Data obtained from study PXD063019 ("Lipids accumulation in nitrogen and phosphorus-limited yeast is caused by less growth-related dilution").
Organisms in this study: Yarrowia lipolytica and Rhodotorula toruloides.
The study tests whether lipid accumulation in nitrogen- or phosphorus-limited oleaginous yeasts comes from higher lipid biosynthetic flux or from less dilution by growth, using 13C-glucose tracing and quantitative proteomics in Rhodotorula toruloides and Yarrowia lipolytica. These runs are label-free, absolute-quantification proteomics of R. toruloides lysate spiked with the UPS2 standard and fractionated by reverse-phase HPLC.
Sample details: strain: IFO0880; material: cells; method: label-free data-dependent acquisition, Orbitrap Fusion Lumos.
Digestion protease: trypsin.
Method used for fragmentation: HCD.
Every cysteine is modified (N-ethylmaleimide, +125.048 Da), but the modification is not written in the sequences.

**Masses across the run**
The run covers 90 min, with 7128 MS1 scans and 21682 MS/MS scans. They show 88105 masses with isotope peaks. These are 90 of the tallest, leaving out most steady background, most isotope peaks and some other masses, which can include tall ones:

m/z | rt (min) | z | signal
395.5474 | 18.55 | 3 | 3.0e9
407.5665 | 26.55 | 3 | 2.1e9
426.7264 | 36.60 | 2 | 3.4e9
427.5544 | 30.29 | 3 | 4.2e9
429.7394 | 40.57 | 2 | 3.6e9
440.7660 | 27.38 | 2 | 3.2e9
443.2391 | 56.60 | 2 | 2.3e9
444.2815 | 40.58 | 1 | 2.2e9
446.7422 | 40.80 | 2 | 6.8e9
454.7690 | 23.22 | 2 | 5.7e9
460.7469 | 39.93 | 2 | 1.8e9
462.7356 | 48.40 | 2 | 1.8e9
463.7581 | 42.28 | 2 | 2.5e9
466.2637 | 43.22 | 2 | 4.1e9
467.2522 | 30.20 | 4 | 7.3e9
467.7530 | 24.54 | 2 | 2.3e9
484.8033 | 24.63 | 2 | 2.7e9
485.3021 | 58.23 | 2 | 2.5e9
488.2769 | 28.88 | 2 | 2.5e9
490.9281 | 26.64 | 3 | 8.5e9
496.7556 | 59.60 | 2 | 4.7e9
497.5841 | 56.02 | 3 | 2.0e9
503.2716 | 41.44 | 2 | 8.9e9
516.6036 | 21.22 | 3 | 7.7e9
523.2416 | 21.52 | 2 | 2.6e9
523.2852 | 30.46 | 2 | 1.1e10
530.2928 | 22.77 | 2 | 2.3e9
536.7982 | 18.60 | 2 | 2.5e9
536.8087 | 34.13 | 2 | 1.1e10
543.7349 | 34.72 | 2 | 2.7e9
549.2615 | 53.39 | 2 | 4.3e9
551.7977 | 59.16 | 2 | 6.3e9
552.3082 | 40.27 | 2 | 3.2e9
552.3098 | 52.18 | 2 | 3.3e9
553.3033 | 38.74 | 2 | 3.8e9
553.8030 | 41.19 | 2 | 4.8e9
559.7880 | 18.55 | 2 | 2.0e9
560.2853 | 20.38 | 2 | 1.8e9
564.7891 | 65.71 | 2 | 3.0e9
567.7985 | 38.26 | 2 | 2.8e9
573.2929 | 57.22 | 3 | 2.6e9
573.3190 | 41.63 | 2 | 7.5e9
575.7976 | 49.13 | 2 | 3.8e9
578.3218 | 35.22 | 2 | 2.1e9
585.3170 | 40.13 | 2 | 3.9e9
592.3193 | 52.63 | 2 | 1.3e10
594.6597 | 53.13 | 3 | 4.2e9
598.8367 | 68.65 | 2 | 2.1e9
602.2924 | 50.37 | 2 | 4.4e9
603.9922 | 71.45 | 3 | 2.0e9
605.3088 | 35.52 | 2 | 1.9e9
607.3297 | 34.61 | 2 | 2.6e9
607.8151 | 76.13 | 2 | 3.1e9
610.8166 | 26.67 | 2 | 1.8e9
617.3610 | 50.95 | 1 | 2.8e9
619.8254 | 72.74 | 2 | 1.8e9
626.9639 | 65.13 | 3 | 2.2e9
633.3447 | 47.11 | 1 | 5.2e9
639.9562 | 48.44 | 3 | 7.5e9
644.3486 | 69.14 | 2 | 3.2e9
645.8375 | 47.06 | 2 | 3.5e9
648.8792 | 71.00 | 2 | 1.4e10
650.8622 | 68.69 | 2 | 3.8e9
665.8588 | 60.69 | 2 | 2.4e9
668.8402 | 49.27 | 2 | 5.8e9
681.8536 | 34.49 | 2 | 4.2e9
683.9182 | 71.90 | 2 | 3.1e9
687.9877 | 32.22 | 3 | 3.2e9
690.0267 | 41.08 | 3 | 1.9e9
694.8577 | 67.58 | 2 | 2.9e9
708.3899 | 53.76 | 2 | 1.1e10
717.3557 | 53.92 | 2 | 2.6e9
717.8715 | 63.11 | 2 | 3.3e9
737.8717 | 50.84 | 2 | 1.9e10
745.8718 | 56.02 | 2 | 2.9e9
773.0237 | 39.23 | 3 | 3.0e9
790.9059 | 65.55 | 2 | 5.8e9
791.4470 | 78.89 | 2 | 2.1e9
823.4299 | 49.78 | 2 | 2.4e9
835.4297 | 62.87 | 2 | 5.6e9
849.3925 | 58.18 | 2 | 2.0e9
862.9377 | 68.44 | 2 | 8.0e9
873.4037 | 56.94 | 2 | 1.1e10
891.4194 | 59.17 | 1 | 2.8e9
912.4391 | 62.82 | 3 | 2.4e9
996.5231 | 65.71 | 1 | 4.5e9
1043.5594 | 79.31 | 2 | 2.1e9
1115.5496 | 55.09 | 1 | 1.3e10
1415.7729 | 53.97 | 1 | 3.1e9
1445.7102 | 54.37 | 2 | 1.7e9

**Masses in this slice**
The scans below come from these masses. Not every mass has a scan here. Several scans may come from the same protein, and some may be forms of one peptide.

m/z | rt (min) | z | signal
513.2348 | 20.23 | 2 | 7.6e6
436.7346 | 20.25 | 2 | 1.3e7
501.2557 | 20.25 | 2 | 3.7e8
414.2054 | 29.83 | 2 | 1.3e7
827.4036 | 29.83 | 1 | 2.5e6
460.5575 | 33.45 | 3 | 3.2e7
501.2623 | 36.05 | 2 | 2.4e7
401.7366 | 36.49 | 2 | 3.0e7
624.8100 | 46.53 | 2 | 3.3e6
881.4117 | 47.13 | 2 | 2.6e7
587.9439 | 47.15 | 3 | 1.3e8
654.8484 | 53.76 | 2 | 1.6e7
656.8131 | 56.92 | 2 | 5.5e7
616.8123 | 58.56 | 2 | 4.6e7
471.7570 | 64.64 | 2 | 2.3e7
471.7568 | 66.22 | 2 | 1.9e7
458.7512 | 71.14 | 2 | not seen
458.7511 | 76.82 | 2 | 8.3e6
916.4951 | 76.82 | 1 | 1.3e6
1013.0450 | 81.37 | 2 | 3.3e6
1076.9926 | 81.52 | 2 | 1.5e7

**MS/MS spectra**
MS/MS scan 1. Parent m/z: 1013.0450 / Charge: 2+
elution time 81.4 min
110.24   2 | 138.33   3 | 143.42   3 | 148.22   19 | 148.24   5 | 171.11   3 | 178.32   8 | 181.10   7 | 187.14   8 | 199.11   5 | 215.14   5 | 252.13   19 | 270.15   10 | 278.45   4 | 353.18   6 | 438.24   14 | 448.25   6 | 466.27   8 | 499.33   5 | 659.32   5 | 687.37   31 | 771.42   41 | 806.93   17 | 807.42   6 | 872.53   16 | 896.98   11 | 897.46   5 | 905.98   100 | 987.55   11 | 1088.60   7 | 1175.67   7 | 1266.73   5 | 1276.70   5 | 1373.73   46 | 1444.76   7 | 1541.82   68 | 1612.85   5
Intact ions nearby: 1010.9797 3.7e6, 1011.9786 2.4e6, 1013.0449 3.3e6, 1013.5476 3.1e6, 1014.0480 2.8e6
Annotation: 905.98 is y18++ | 1541.82 is y15 | 1373.73 is y13 | 771.42 is y15++ | 687.37 is y13++ | 252.13 is int PTA-H2O | 806.93 is y16++ | 872.53 is y8 | 438.24 is int PTAPA | 987.55 is y9 | 896.98 is y18-H2O++ | 270.15 is int PTA | 187.14 is a2 | 466.27 is b5-H2O | 181.10 is int PT-H2O | 1088.60 is y10 | 1444.76 is y14 | 199.11 is int PT | 1612.85 is y16 | 215.14 is b2 | 171.11 is int PT-CO
ID: TIPTAPAPTSTDSALEALLR, probability 90%

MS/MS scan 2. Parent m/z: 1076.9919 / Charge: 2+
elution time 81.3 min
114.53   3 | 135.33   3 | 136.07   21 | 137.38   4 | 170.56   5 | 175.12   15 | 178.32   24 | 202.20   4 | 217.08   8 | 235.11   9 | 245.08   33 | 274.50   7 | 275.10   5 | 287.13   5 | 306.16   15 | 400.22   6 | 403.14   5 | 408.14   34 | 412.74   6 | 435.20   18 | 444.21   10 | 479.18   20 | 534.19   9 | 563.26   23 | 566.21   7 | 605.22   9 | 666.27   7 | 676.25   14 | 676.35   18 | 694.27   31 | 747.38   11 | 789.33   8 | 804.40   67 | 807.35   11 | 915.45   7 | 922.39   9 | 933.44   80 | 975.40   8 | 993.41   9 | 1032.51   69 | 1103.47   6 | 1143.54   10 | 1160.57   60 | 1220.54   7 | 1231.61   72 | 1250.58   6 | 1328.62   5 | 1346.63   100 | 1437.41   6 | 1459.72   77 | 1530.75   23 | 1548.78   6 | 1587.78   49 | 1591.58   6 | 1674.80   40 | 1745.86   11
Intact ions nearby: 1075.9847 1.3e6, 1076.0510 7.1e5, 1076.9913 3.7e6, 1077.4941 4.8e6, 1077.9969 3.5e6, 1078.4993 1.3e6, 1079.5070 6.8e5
Annotation: 1346.63 is y12 | 933.44 is y8 | 1459.72 is y13 | 1231.61 is y11 | 1032.51 is y9 | 804.40 is y7 | 1160.57 is y10 | 1587.78 is y15 | 1674.80 is y16 | 408.14 is b3 | 245.08 is b2 | 694.27 is b7 | 1530.75 is y14 | 563.26 is y4 | 136.07 is immonium Y | 479.18 is b4 | 676.35 is y5 | 435.20 is y3 | 306.16 is y2 | 175.12 is y1 | 807.35 is b8 | 747.38 is y6 | 1745.86 is y17 | 1143.54 is y10-NH3 | 605.22 is b6-H2O | 993.41 is b10 | 235.11 is int YA | 217.08 is a2 | 789.33 is b8-H2O | 975.40 is b10-H2O | 1220.54 is b12 | 666.27 is a7 | 566.21 is b5 | 1103.47 is b11-H2O | 1328.62 is y12-H2O | 287.13 is int ASGA
ID: DEYASGALDAQVEGALQEMR, probability 99%

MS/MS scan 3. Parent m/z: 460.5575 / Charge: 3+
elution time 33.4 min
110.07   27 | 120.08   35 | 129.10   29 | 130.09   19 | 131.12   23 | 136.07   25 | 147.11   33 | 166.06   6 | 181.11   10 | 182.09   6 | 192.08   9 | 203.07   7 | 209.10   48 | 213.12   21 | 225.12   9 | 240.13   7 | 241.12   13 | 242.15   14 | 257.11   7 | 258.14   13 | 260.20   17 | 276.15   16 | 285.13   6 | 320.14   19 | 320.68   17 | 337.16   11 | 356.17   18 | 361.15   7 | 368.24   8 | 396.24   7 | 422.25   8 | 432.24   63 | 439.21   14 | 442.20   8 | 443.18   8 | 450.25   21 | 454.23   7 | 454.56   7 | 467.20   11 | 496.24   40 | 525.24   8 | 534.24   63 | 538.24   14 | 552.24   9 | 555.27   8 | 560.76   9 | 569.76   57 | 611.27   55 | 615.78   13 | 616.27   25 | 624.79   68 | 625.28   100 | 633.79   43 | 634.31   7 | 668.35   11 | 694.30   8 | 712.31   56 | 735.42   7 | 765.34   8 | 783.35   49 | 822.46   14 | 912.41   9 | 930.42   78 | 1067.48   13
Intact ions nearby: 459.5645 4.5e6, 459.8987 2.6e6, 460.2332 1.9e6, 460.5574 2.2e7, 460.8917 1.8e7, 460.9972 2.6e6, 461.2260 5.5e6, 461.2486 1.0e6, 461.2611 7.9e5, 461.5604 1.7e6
Annotation: 625.28 is y11-NH3++ | 930.42 is y8 | 624.79 is y11-H2O++ | 432.24 is b4-H2O | 534.24 is y9++ | 569.76 is y10++ | 712.31 is y6 | 611.27 is y5 | 783.35 is y7 | 209.10 is int AH | 633.79 is y11++ | 496.24 is y4 | 120.08 is immonium F | 147.11 is y1 | 129.10 is y1-H2O | 110.07 is immonium H | 136.07 is immonium Y | 450.25 is b4 | 130.09 is y1-NH3 | 356.17 is int AHF | 276.15 is y2 | 242.15 is b2 | 1067.48 is y9 | 258.14 is y2-H2O | 337.16 is int QAH | 668.35 is b6 | 181.11 is int AH-CO | 560.76 is y10-H2O++ | 912.41 is y8-H2O | 225.12 is b2-NH3 | 765.34 is y7-H2O | 525.24 is y9-H2O++ | 422.25 is a4 | 694.30 is y6-H2O | 454.56 is precursor-H2O+++ | 285.13 is int HF
ID: LQAHFATDGYEK, probability 99%

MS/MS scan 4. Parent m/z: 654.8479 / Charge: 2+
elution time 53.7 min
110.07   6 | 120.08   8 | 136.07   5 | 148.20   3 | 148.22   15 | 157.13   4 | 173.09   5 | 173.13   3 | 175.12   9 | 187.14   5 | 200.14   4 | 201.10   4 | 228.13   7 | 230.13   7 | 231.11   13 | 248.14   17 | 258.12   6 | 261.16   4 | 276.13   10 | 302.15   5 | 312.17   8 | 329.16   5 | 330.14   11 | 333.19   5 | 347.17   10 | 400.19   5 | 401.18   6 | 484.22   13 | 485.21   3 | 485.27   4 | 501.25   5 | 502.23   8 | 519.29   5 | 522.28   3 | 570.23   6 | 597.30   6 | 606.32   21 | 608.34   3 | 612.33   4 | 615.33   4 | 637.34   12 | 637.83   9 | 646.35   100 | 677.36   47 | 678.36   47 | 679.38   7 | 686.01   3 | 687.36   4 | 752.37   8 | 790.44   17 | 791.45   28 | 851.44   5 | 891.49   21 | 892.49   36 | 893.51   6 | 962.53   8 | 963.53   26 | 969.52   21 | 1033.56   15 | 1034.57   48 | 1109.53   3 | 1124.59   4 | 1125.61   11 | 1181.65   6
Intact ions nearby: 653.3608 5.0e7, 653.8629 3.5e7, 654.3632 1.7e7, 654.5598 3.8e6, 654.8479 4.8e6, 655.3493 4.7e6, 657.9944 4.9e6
Annotation: 677.36 is y7 | 891.49 is y9 | 606.32 is y6 | 790.44 is y8 | 248.14 is a2 | 1033.56 is y11 | 330.14 is b3-NH3 | 276.13 is b2 | 347.17 is b3 | 175.12 is y1 | 962.53 is y10 | 120.08 is immonium F | 502.23 is b5-NH3 | 258.12 is b2-H2O | 401.18 is b4-NH3 | 519.29 is y5 | 501.25 is b5-H2O | 333.19 is y3 | 329.16 is b3-H2O | 400.19 is b4-H2O | 173.09 is int AT
ID: QFAATIASSVSAR, probability 99%

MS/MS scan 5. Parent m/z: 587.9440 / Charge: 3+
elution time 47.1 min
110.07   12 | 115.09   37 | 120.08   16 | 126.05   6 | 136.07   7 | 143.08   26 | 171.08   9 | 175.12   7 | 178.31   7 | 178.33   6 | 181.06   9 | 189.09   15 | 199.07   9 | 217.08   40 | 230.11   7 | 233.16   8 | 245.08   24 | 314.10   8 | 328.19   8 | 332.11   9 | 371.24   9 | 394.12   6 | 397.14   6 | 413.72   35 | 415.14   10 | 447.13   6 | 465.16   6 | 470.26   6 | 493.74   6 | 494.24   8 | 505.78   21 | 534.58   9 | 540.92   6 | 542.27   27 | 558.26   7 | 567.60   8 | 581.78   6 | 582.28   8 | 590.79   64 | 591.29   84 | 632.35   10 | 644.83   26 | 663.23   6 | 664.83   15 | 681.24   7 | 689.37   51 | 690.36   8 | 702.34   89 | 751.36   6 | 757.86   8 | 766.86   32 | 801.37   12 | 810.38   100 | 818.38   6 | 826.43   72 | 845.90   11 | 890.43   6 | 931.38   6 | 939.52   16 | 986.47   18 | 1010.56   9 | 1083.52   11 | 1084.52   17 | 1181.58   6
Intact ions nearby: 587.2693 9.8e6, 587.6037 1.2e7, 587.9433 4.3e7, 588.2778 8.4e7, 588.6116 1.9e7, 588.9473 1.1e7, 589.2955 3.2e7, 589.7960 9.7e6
Annotation: 810.38 is y15++ | 702.34 is y13++ | 826.43 is y8 | 689.37 is y7 | 217.08 is int SE | 115.09 is a2 | 413.72 is y8++ | 766.86 is y14++ | 644.83 is y12++ | 143.08 is b2 | 245.08 is int ED | 505.78 is y10++ | 939.52 is y9 | 120.08 is immonium F | 189.09 is int SE-CO | 801.37 is y15-H2O++ | 110.07 is immonium H | 845.90 is y16++ | 632.35 is y6 | 1010.56 is y10 | 371.24 is y3 | 332.11 is int SED | 199.07 is int SE-H2O | 314.10 is int SED-H2O | 757.86 is y14-H2O++ | 175.12 is y1 | 136.07 is immonium Y | 230.11 is b3 | 447.13 is int SEDD | 470.26 is y9++ | 394.12 is int DDY
ID: AASEDDYAIHGGGFPVR, probability 99%

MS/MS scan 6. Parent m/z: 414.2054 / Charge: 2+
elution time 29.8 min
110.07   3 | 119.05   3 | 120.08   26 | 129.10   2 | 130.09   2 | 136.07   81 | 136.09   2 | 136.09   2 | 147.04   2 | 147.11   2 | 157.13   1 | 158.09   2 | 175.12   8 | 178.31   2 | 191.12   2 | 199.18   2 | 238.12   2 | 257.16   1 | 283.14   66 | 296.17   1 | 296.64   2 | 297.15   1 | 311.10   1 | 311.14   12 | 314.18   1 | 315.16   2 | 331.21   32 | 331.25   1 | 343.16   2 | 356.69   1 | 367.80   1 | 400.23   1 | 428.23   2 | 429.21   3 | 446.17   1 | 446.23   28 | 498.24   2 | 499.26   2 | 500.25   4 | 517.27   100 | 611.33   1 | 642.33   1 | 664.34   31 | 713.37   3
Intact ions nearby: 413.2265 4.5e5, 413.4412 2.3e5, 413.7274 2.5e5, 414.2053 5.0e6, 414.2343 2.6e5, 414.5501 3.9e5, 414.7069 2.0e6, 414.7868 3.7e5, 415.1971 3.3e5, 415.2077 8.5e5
Annotation: 517.27 is y5 | 136.07 is immonium Y | 283.14 is a2 | 331.21 is y3 | 664.34 is y6 | 446.23 is y4 | 120.08 is immonium F | 311.14 is b2 | 175.12 is y1 | 500.25 is y5-NH3 | 429.21 is y4-NH3 | 499.26 is y5-H2O | 428.23 is y4-H2O | 343.16 is int ADGV | 158.09 is y1-NH3 | 257.16 is y2-NH3 | 314.18 is y3-NH3
ID: YFADGVR, probability 95%

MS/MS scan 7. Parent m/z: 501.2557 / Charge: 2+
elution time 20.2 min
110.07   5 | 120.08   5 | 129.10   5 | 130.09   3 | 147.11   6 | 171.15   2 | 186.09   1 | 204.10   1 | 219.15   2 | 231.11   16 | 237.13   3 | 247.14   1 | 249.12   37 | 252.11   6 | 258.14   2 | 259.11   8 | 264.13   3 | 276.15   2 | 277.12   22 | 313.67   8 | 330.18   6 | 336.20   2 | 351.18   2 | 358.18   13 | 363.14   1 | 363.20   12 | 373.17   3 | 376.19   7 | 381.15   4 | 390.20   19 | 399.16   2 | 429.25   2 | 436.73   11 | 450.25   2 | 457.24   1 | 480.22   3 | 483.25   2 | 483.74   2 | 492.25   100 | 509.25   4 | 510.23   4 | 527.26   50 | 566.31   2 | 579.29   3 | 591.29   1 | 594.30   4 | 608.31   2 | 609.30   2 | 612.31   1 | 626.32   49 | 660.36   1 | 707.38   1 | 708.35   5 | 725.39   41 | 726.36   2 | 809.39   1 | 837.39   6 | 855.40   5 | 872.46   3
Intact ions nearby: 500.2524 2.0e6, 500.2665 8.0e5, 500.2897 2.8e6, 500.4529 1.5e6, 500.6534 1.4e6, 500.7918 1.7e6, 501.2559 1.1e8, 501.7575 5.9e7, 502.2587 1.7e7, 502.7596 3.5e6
Annotation: 492.25 is precursor-H2O++ | 527.26 is y4 | 626.32 is y5 | 725.39 is y6 | 249.12 is a2 | 277.12 is b2 | 390.20 is y3 | 358.18 is b3-H2O | 363.20 is y6++ | 436.73 is y7++ | 313.67 is y5++ | 259.11 is b2-H2O | 376.19 is b3 | 837.39 is b7-H2O | 147.11 is y1 | 252.11 is int HN | 129.10 is y1-H2O | 708.35 is b6-H2O | 120.08 is immonium F | 855.40 is b7 | 110.07 is immonium H | 594.30 is b5-H2O | 509.25 is y4-H2O | 381.15 is int HNE | 510.23 is y4-NH3 | 480.22 is int VHNE | 872.46 is y7 | 130.09 is y1-NH3 | 237.13 is int VH | 373.17 is y3-NH3 | 264.13 is y4++ | 219.15 is int FV-CO | 608.31 is y5-H2O | 276.15 is y2 | 351.18 is int VHN | 609.30 is y5-NH3 | 336.20 is int VVH | 258.14 is y2-H2O | 450.25 is int VVHN | 707.38 is y6-H2O | 247.14 is int FV | 612.31 is b5 | 363.14 is int HNE-H2O | 457.24 is b4-H2O
ID: EFVVHNEK, probability 99%

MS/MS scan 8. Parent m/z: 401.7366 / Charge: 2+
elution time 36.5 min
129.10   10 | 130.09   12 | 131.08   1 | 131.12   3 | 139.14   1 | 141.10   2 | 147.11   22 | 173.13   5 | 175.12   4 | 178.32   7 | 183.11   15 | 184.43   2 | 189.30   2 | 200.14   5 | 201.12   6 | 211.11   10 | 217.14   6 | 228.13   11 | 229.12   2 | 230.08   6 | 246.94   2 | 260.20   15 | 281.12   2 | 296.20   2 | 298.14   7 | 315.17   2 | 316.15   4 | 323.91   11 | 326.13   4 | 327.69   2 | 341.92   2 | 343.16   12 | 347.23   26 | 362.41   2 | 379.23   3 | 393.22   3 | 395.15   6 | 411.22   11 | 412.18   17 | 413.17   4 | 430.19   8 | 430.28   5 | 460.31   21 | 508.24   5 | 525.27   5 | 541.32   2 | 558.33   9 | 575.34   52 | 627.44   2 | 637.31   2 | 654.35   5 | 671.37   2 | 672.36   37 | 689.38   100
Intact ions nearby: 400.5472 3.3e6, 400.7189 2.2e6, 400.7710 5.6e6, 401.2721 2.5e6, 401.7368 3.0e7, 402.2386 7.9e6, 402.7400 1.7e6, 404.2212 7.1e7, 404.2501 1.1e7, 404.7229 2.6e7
Annotation: 689.38 is y6 | 575.34 is y5 | 672.36 is y6-NH3 | 347.23 is y3 | 147.11 is y1 | 460.31 is y4 | 183.11 is int LS-H2O | 260.20 is y2 | 343.16 is b3 | 130.09 is y1-NH3 | 228.13 is b2 | 129.10 is y1-H2O | 211.11 is b2-NH3 | 430.19 is int NDLS | 298.14 is int DLS-H2O | 230.08 is int ND | 201.12 is int LS | 200.14 is a2 | 173.13 is int LS-CO | 525.27 is b5-H2O | 326.13 is b3-NH3 | 316.15 is int DLS | 393.22 is precursor-NH3++ | 229.12 is int DL | 671.37 is y6-H2O | 315.17 is a3
ID: LNDLSIK, probability 98%

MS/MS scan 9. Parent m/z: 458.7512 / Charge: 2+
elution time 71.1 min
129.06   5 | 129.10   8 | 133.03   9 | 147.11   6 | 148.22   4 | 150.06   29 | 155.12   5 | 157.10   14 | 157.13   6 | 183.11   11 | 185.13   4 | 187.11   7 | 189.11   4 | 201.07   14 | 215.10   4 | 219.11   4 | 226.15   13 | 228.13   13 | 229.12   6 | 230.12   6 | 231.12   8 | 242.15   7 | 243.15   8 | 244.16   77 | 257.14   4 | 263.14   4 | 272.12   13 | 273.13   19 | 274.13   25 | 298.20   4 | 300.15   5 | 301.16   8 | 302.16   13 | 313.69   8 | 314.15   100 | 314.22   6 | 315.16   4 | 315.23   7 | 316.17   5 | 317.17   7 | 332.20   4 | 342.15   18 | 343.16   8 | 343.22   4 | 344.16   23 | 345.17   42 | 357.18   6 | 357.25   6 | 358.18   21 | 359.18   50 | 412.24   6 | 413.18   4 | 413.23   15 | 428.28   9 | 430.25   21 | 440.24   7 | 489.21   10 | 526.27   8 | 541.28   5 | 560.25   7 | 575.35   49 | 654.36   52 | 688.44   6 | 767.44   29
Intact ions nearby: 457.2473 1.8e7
Annotation: 314.15 is a2 | 244.16 is y2 | 575.35 is y5 | 342.15 is b2 | 201.07 is a1 | 226.15 is y2-H2O | 489.21 is b3 | 428.28 is y4 | 129.10 is y1-H2O | 560.25 is b4 | 357.25 is y3 | 147.11 is y1 | 688.44 is y6 | 332.20 is int LFA
ID: CLFAIPK, probability 99%

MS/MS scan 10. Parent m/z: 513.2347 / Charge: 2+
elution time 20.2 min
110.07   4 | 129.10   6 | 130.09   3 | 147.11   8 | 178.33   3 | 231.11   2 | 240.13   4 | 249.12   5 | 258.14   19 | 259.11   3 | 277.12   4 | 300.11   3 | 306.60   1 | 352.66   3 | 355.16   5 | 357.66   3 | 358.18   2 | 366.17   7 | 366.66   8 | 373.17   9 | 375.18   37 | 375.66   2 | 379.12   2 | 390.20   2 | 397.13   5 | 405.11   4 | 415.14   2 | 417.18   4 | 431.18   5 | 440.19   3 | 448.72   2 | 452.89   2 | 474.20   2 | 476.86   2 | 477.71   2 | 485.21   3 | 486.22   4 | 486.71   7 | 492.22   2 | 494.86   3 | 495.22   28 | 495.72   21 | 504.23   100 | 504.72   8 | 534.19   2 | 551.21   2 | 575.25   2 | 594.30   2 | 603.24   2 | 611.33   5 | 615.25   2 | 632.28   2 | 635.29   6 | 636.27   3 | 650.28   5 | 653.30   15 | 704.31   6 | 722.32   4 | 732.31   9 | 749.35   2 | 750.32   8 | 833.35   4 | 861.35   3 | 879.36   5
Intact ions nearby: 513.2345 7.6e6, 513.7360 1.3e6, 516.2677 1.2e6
Annotation: none made
ID: unidentified

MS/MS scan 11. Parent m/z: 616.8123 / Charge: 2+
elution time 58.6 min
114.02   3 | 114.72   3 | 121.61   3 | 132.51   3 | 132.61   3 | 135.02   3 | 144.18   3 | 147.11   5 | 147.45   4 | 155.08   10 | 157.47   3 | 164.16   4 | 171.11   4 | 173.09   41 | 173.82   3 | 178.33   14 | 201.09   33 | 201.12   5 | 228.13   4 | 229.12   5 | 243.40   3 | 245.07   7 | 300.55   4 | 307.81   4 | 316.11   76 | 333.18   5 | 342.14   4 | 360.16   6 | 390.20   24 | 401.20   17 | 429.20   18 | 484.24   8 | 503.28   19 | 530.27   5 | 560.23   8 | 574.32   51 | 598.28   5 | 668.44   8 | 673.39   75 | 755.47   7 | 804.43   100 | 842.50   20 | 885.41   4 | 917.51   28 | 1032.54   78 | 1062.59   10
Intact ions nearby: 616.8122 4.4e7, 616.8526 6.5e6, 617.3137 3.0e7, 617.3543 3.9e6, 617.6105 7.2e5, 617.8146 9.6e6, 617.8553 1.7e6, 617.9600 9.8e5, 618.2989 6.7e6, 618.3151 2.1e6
Annotation: 804.43 is y8 | 1032.54 is y10 | 316.11 is b3 | 673.39 is y7 | 574.32 is y6 | 173.09 is a2 | 201.09 is b2 | 917.51 is y9 | 390.20 is y4 | 503.28 is y5 | 429.20 is b4 | 401.20 is a4 | 560.23 is b5 | 245.07 is int ED | 201.12 is int DL-CO | 229.12 is int DL | 147.11 is y1 | 333.18 is y3
ID: AEDLMVAIGGEK, probability 99%
Probable co-eluting peptide: VAGYSSPIVALR [z=2] - 171.11 is b2 | 228.13 is b3 | 668.44 is y6 | 755.47 is y7 | 842.50 is y8 | 1062.59 is y10

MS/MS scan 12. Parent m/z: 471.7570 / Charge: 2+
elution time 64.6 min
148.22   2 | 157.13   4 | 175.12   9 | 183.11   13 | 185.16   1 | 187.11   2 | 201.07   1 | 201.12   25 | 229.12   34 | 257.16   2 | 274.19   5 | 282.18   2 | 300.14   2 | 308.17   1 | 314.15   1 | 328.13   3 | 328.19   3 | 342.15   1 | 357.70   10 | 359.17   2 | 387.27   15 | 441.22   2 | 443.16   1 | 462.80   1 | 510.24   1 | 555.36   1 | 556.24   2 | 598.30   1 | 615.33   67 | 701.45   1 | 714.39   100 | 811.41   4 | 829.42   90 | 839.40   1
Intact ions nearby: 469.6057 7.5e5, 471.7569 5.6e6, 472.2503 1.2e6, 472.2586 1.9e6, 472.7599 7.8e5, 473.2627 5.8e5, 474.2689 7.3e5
Annotation: 714.39 is y5 | 829.42 is y6 | 615.33 is y4 | 229.12 is b2 | 201.12 is a2 | 387.27 is y3 | 357.70 is y5++ | 175.12 is y1 | 274.19 is y2 | 811.41 is y6-H2O | 328.19 is b3 | 328.13 is int VC | 441.22 is int VCL | 556.24 is b4 | 300.14 is int VC-CO | 257.16 is y2-NH3 | 342.15 is int CL | 314.15 is int CL-CO | 443.16 is int DVC | 598.30 is y4-NH3 | 308.17 is y4++
ID: LDVCLVR, probability 99%

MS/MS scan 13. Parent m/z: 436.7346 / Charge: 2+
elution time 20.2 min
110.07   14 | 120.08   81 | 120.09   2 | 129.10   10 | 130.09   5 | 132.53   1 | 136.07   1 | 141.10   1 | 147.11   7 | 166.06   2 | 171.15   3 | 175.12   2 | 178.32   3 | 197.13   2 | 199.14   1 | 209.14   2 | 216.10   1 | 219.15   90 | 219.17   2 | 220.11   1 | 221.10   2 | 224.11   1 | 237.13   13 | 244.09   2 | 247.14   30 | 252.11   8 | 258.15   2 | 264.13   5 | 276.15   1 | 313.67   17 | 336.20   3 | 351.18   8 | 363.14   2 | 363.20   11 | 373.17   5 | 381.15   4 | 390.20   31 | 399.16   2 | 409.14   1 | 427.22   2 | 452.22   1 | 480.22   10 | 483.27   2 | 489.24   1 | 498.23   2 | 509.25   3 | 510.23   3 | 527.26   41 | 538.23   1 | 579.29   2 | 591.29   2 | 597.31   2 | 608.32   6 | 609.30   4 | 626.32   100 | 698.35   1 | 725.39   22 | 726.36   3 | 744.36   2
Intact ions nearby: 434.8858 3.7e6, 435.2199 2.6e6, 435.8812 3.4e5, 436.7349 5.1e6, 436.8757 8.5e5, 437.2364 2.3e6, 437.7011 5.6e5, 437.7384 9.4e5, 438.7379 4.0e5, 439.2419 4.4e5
Compared with scan 7, the neutral mass is about 129.04 Da lighter. The two peak together, so the shorter may have broken off the longer in the ion source. The peaks in common include scan 7's y2, y3, y4, y4++, y5, y5++, y6 and y6++. Moved by the same mass: that scan's b3 to 247.14 (b2 here), b5 to 483.27 (b4 here), b7 to 726.36 (b6 here).
Annotation: 626.32 is y5 | 219.15 is a2 | 120.08 is immonium F | 527.26 is y4 | 390.20 is y3 | 247.14 is b2 | 725.39 is y6 | 313.67 is y5++ | 110.07 is immonium H | 237.13 is int VH | 363.20 is y6++ | 129.10 is y1-H2O | 480.22 is int VHNE | 252.11 is int HN | 351.18 is int VHN | 147.11 is y1 | 608.32 is y5-H2O | 264.13 is y4++ | 373.17 is y3-NH3 | 130.09 is y1-NH3 | 381.15 is int HNE | 609.30 is y5-NH3 | 510.23 is y4-NH3 | 726.36 is b6 | 509.25 is y4-H2O | 171.15 is int VV-CO | 336.20 is int VVH | 244.09 is int NE | 597.31 is b5 | 258.15 is y2-H2O | 483.27 is b4 | 209.14 is int VH-CO | 199.14 is int VV | 276.15 is y2 | 216.10 is int NE-CO | 224.11 is int HN-CO
ID: FVVHNEK, probability 99%

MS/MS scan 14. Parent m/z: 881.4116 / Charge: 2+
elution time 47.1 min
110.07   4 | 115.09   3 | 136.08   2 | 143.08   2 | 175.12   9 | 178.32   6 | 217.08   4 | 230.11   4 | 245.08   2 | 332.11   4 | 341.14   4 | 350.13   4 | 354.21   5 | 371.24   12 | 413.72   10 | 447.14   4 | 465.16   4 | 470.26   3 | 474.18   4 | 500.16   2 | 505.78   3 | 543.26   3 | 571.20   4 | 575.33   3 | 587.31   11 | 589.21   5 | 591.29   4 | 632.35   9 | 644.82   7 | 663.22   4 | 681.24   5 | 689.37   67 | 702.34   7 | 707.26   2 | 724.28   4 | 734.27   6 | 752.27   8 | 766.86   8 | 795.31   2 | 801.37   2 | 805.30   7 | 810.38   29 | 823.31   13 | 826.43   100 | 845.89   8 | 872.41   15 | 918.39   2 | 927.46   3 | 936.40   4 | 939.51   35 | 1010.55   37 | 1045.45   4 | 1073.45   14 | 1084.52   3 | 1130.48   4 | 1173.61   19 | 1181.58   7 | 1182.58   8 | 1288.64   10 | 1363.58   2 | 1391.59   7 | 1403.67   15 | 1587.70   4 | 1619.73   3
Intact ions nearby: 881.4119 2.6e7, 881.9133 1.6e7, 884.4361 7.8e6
Same neutral mass as scan 5, in a different charge state and at about the same time. Recurring here: scan 5's y9++, y10, y10++, y12++, y13++, y14++, y15++ and y16++.
Annotation: 826.43 is y8 | 689.37 is y7 | 1010.55 is y10 | 939.51 is y9 | 810.38 is y15++ | 1173.61 is y11 | 1403.67 is y13 | 872.41 is precursor-H2O++ | 1073.45 is b10 | 823.31 is b8 | 371.24 is y3 | 587.31 is y11++ | 413.72 is y8++ | 1288.64 is y12 | 175.12 is y1 | 632.35 is y6 | 752.27 is b7 | 845.89 is y16++ | 766.86 is y14++ | 644.82 is y12++ | 702.34 is y13++ | 1391.59 is b14 | 805.30 is b8-H2O | 734.27 is b7-H2O | 589.21 is b6 | 354.21 is y3-NH3 | 332.11 is int SED | 447.14 is int SEDD | 1045.45 is a10 | 110.07 is immonium H | 571.20 is b6-H2O | 1130.48 is b11 | 217.08 is int SE | 936.40 is b9 | 230.11 is b3 | 341.14 is b4-H2O | 724.28 is a7 | 465.16 is int DDYA | 350.13 is int DYA | 474.18 is b5 | 1587.70 is b16 | 470.26 is y9++ | 1619.73 is y15 | 505.78 is y10++ | 115.09 is a2 | 575.33 is y5 | 143.08 is b2 | 795.31 is a8 | 801.37 is y15-H2O++ | 1363.58 is a14 | 245.08 is int ED | 136.08 is immonium Y
ID: AASEDDYAIHGGGFPVR, probability 99%

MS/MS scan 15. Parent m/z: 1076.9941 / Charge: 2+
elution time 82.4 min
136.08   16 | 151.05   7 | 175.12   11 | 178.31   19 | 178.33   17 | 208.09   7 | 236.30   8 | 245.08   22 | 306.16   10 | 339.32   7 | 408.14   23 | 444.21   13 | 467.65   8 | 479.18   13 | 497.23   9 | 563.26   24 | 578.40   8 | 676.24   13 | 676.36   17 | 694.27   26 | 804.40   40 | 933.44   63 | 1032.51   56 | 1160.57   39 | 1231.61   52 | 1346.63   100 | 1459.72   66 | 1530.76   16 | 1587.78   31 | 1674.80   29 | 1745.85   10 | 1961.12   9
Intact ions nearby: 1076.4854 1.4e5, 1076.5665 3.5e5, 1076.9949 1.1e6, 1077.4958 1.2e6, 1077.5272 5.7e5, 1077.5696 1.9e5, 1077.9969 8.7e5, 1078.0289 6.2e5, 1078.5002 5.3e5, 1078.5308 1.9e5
The same precursor as scan 2. Recurring here: that scan's y10, y11, y12, y13, y14, y15, y16 and y17.
Annotation: 1346.63 is y12 | 1459.72 is y13 | 933.44 is y8 | 1032.51 is y9 | 1231.61 is y11 | 804.40 is y7 | 1160.57 is y10 | 1587.78 is y15 | 1674.80 is y16 | 694.27 is b7 | 563.26 is y4 | 408.14 is b3 | 245.08 is b2 | 136.08 is immonium Y | 1530.76 is y14 | 479.18 is b4 | 175.12 is y1 | 1745.85 is y17 | 306.16 is y2
ID: DEYASGALDAQVEGALQEMR, probability 99%

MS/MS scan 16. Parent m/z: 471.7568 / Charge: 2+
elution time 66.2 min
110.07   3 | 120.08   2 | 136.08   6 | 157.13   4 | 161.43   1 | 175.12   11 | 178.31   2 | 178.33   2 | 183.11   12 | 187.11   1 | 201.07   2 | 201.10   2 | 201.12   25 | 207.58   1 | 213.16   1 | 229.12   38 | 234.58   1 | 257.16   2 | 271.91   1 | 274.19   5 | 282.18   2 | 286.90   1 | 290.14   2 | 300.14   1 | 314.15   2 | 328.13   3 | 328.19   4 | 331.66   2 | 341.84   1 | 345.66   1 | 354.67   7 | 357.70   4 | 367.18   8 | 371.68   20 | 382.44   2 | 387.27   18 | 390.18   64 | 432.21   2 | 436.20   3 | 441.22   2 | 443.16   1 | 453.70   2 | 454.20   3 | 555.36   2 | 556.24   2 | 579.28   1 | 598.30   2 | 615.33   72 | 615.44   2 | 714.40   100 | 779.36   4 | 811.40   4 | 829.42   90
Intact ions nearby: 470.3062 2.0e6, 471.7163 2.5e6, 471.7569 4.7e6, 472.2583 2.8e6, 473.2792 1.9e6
The same precursor as scan 12, but 2 min later. The peaks in common include that scan's b4, y1, y2, y3, y4, y5, y5++ and y6.
Annotation: 714.40 is y5 | 829.42 is y6 | 615.33 is y4 | 229.12 is b2 | 201.12 is a2 | 387.27 is y3 | 175.12 is y1 | 274.19 is y2 | 357.70 is y5++ | 811.40 is y6-H2O | 328.19 is b3 | 328.13 is int VC | 556.24 is b4 | 441.22 is int VCL | 257.16 is y2-NH3 | 598.30 is y4-NH3 | 443.16 is int DVC | 300.14 is int VC-CO
ID: LDVCLVR, probability 99%

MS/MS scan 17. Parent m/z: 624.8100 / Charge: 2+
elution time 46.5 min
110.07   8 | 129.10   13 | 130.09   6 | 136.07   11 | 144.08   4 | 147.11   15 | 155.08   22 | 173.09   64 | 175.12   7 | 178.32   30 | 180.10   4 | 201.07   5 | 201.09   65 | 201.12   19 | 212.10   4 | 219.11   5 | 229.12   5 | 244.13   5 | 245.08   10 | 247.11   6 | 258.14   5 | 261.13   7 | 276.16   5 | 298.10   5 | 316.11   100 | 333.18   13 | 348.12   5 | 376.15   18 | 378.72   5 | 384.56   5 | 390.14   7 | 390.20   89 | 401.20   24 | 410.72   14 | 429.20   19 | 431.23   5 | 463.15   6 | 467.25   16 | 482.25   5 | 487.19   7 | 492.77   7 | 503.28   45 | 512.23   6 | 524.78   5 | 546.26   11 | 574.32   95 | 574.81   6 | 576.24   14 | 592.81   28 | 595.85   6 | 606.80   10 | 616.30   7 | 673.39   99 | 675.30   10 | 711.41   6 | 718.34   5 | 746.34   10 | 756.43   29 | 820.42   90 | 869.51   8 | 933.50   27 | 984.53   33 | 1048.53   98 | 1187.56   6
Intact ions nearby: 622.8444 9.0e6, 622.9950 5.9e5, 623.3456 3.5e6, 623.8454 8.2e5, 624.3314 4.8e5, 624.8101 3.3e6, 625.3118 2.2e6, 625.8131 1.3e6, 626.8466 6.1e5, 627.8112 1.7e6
Relative to scan 11, the neutral mass is about 16.00 Da heavier. Shared peaks include scan 11's b3, b4, y1, y3, y4, y5, y6 and y7. Shifted by that mass: that scan's b5 to 576.24, y8 to 820.42, y9 to 933.50, y10 to 1048.53.
Annotation: 316.11 is b3 | 673.39 is y7 | 1048.53 is y10 | 574.32 is y6 | 820.42 is y8 | 390.20 is y4 | 201.09 is b2 | 173.09 is a2 | 503.28 is y5 | 984.53 is y10-CH4SO | 756.43 is y8-CH4SO | 592.81 is precursor-CH4SO++ | 933.50 is y9 | 401.20 is a4 | 429.20 is b4 | 201.12 is int DL-CO | 376.15 is int DLM[Oxidation] | 467.25 is y9++ | 147.11 is y1 | 410.72 is y8++ | 576.24 is b5 | 129.10 is y1-H2O | 333.18 is y3 | 245.08 is int ED | 746.34 is b7 | 675.30 is b6 | 869.51 is y9-CH4SO | 616.30 is precursor-NH3++ | 261.13 is int LM[Oxidation] | 130.09 is y1-NH3 | 512.23 is b5-CH4SO | 247.11 is int M[Oxidation]V | 219.11 is int M[Oxidation]V-CO | 276.16 is y2 | 378.72 is y8-CH4SO++ | 229.12 is int DL | 258.14 is y2-H2O | 298.10 is b3-H2O
ID: AEDLM[Oxidation]VAIGGEK, probability 99%

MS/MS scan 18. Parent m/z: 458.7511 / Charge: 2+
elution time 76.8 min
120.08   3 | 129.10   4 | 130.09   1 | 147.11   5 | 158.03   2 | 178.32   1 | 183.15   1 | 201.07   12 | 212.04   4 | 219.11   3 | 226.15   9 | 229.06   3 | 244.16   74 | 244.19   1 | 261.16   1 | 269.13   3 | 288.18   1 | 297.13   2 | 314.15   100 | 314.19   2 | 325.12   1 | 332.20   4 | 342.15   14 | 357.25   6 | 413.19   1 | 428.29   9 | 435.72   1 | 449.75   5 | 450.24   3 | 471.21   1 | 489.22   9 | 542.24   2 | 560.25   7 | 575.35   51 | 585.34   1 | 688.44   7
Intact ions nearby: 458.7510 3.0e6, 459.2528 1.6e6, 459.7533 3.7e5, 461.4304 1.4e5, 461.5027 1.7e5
The same precursor as scan 9, but 6 min later. Shared peaks include scan 9's b3, b4, y1, y2, y3, y4, y5 and y6.
Annotation: 314.15 is a2 | 244.16 is y2 | 575.35 is y5 | 342.15 is b2 | 201.07 is a1 | 226.15 is y2-H2O | 428.29 is y4 | 489.22 is b3 | 688.44 is y6 | 560.25 is b4 | 357.25 is y3 | 147.11 is y1 | 449.75 is precursor-H2O++ | 129.10 is y1-H2O | 332.20 is int LFA | 450.24 is precursor-NH3++ | 219.11 is int FA | 120.08 is immonium F | 542.24 is b4-H2O | 130.09 is y1-NH3 | 288.18 is y5++ | 471.21 is b3-H2O | 261.16 is int LF
ID: CLFAIPK, probability 99%

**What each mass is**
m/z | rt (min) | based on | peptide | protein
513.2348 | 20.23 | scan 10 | unknown | -
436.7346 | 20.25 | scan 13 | FVVHNEK | 60S ribosomal protein L32 (A0A061BI04)
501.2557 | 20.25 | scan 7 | EFVVHNEK | 60S ribosomal protein L32 (A0A061BI04)
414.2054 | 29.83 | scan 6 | YFADGVR | BY PROTMAP: gi|342320639|gb|EGU12578.1| Hob3p [Rhodotorula glutinis ATCC 204091] (A0A0K3C6I6)
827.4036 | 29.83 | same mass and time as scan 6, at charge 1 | YFADGVR | BY PROTMAP: gi|342320639|gb|EGU12578.1| Hob3p [Rhodotorula glutinis ATCC 204091] (A0A0K3C6I6)
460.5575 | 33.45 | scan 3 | LQAHFATDGYEK | BY PROTMAP: gi|342320639|gb|EGU12578.1| Hob3p [Rhodotorula glutinis ATCC 204091] (A0A0K3C6I6)
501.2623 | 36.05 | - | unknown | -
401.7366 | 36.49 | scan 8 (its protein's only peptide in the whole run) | LNDLSIK | deoxyhypusine synthase (A0A0K3CSD5) (rests on one peptide)
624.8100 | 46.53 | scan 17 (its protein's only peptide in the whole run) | AEDLM[Oxidation]VAIGGEK | RHTO0S09e00518g1_1 (A0A061B2W2) (rests on one peptide)
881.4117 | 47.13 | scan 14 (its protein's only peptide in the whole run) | AASEDDYAIHGGGFPVR | DUF967 domain protein (A0A0K3CHE8) (rests on one peptide)
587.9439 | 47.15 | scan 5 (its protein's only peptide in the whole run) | AASEDDYAIHGGGFPVR | DUF967 domain protein (A0A0K3CHE8) (rests on one peptide)
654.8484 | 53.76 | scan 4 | QFAATIASSVSAR | 60S ribosomal protein L32 (A0A061BI04)
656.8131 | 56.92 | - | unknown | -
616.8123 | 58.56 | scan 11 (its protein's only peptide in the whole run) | AEDLMVAIGGEK | RHTO0S09e00518g1_1 (A0A061B2W2) (rests on one peptide)
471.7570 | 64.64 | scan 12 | LDVCLVR | ATP phosphoribosyltransferase (A0A2T0A1B0)
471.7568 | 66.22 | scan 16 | LDVCLVR | ATP phosphoribosyltransferase (A0A2T0A1B0)
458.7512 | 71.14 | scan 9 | CLFAIPK | ATP phosphoribosyltransferase (A0A2T0A1B0)
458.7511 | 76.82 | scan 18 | CLFAIPK | ATP phosphoribosyltransferase (A0A2T0A1B0)
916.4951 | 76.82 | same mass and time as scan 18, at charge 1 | CLFAIPK | ATP phosphoribosyltransferase (A0A2T0A1B0)
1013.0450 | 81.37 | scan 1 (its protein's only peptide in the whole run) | TIPTAPAPTSTDSALEALLR | BY PROTMAP: gi|472583631|gb|EMS21264.1| histone-binding protein [Rhodosporidium toruloides NP11] gi|647396993|emb|CDR39760.1| RHTO0S04e08856g1_1 [Rhodosporidium toruloides] (A0A0K3C7N8) (rests on one peptide)
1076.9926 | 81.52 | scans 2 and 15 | DEYASGALDAQVEGALQEMR | BY PROTMAP: gi|342320639|gb|EGU12578.1| Hob3p [Rhodotorula glutinis ATCC 204091] (A0A0K3C6I6)

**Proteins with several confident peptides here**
- Scans 2, 3, 6 and 15: 3 peptides of BY PROTMAP: gi|342320639|gb|EGU12578.1| Hob3p [Rhodotorula glutinis ATCC 204091] (FGENESH: predicted gene_1.128, A0A0K3C6I6). These scans cover residues 208-219 and 226-252 of its 983 residues.
- Scans 4, 7 and 13: 3 peptides of 60S ribosomal protein L32 (FGENESH: predicted gene_2.701, A0A061BI04). These scans cover residues 72-79 and 90-102 of its 130 residues.
- Scans 9, 12, 16 and 18: 2 peptides of ATP phosphoribosyltransferase (AAT19DRAFT_9888, A0A2T0A1B0). These scans cover residues 13-19 and 44-50 of its 303 residues.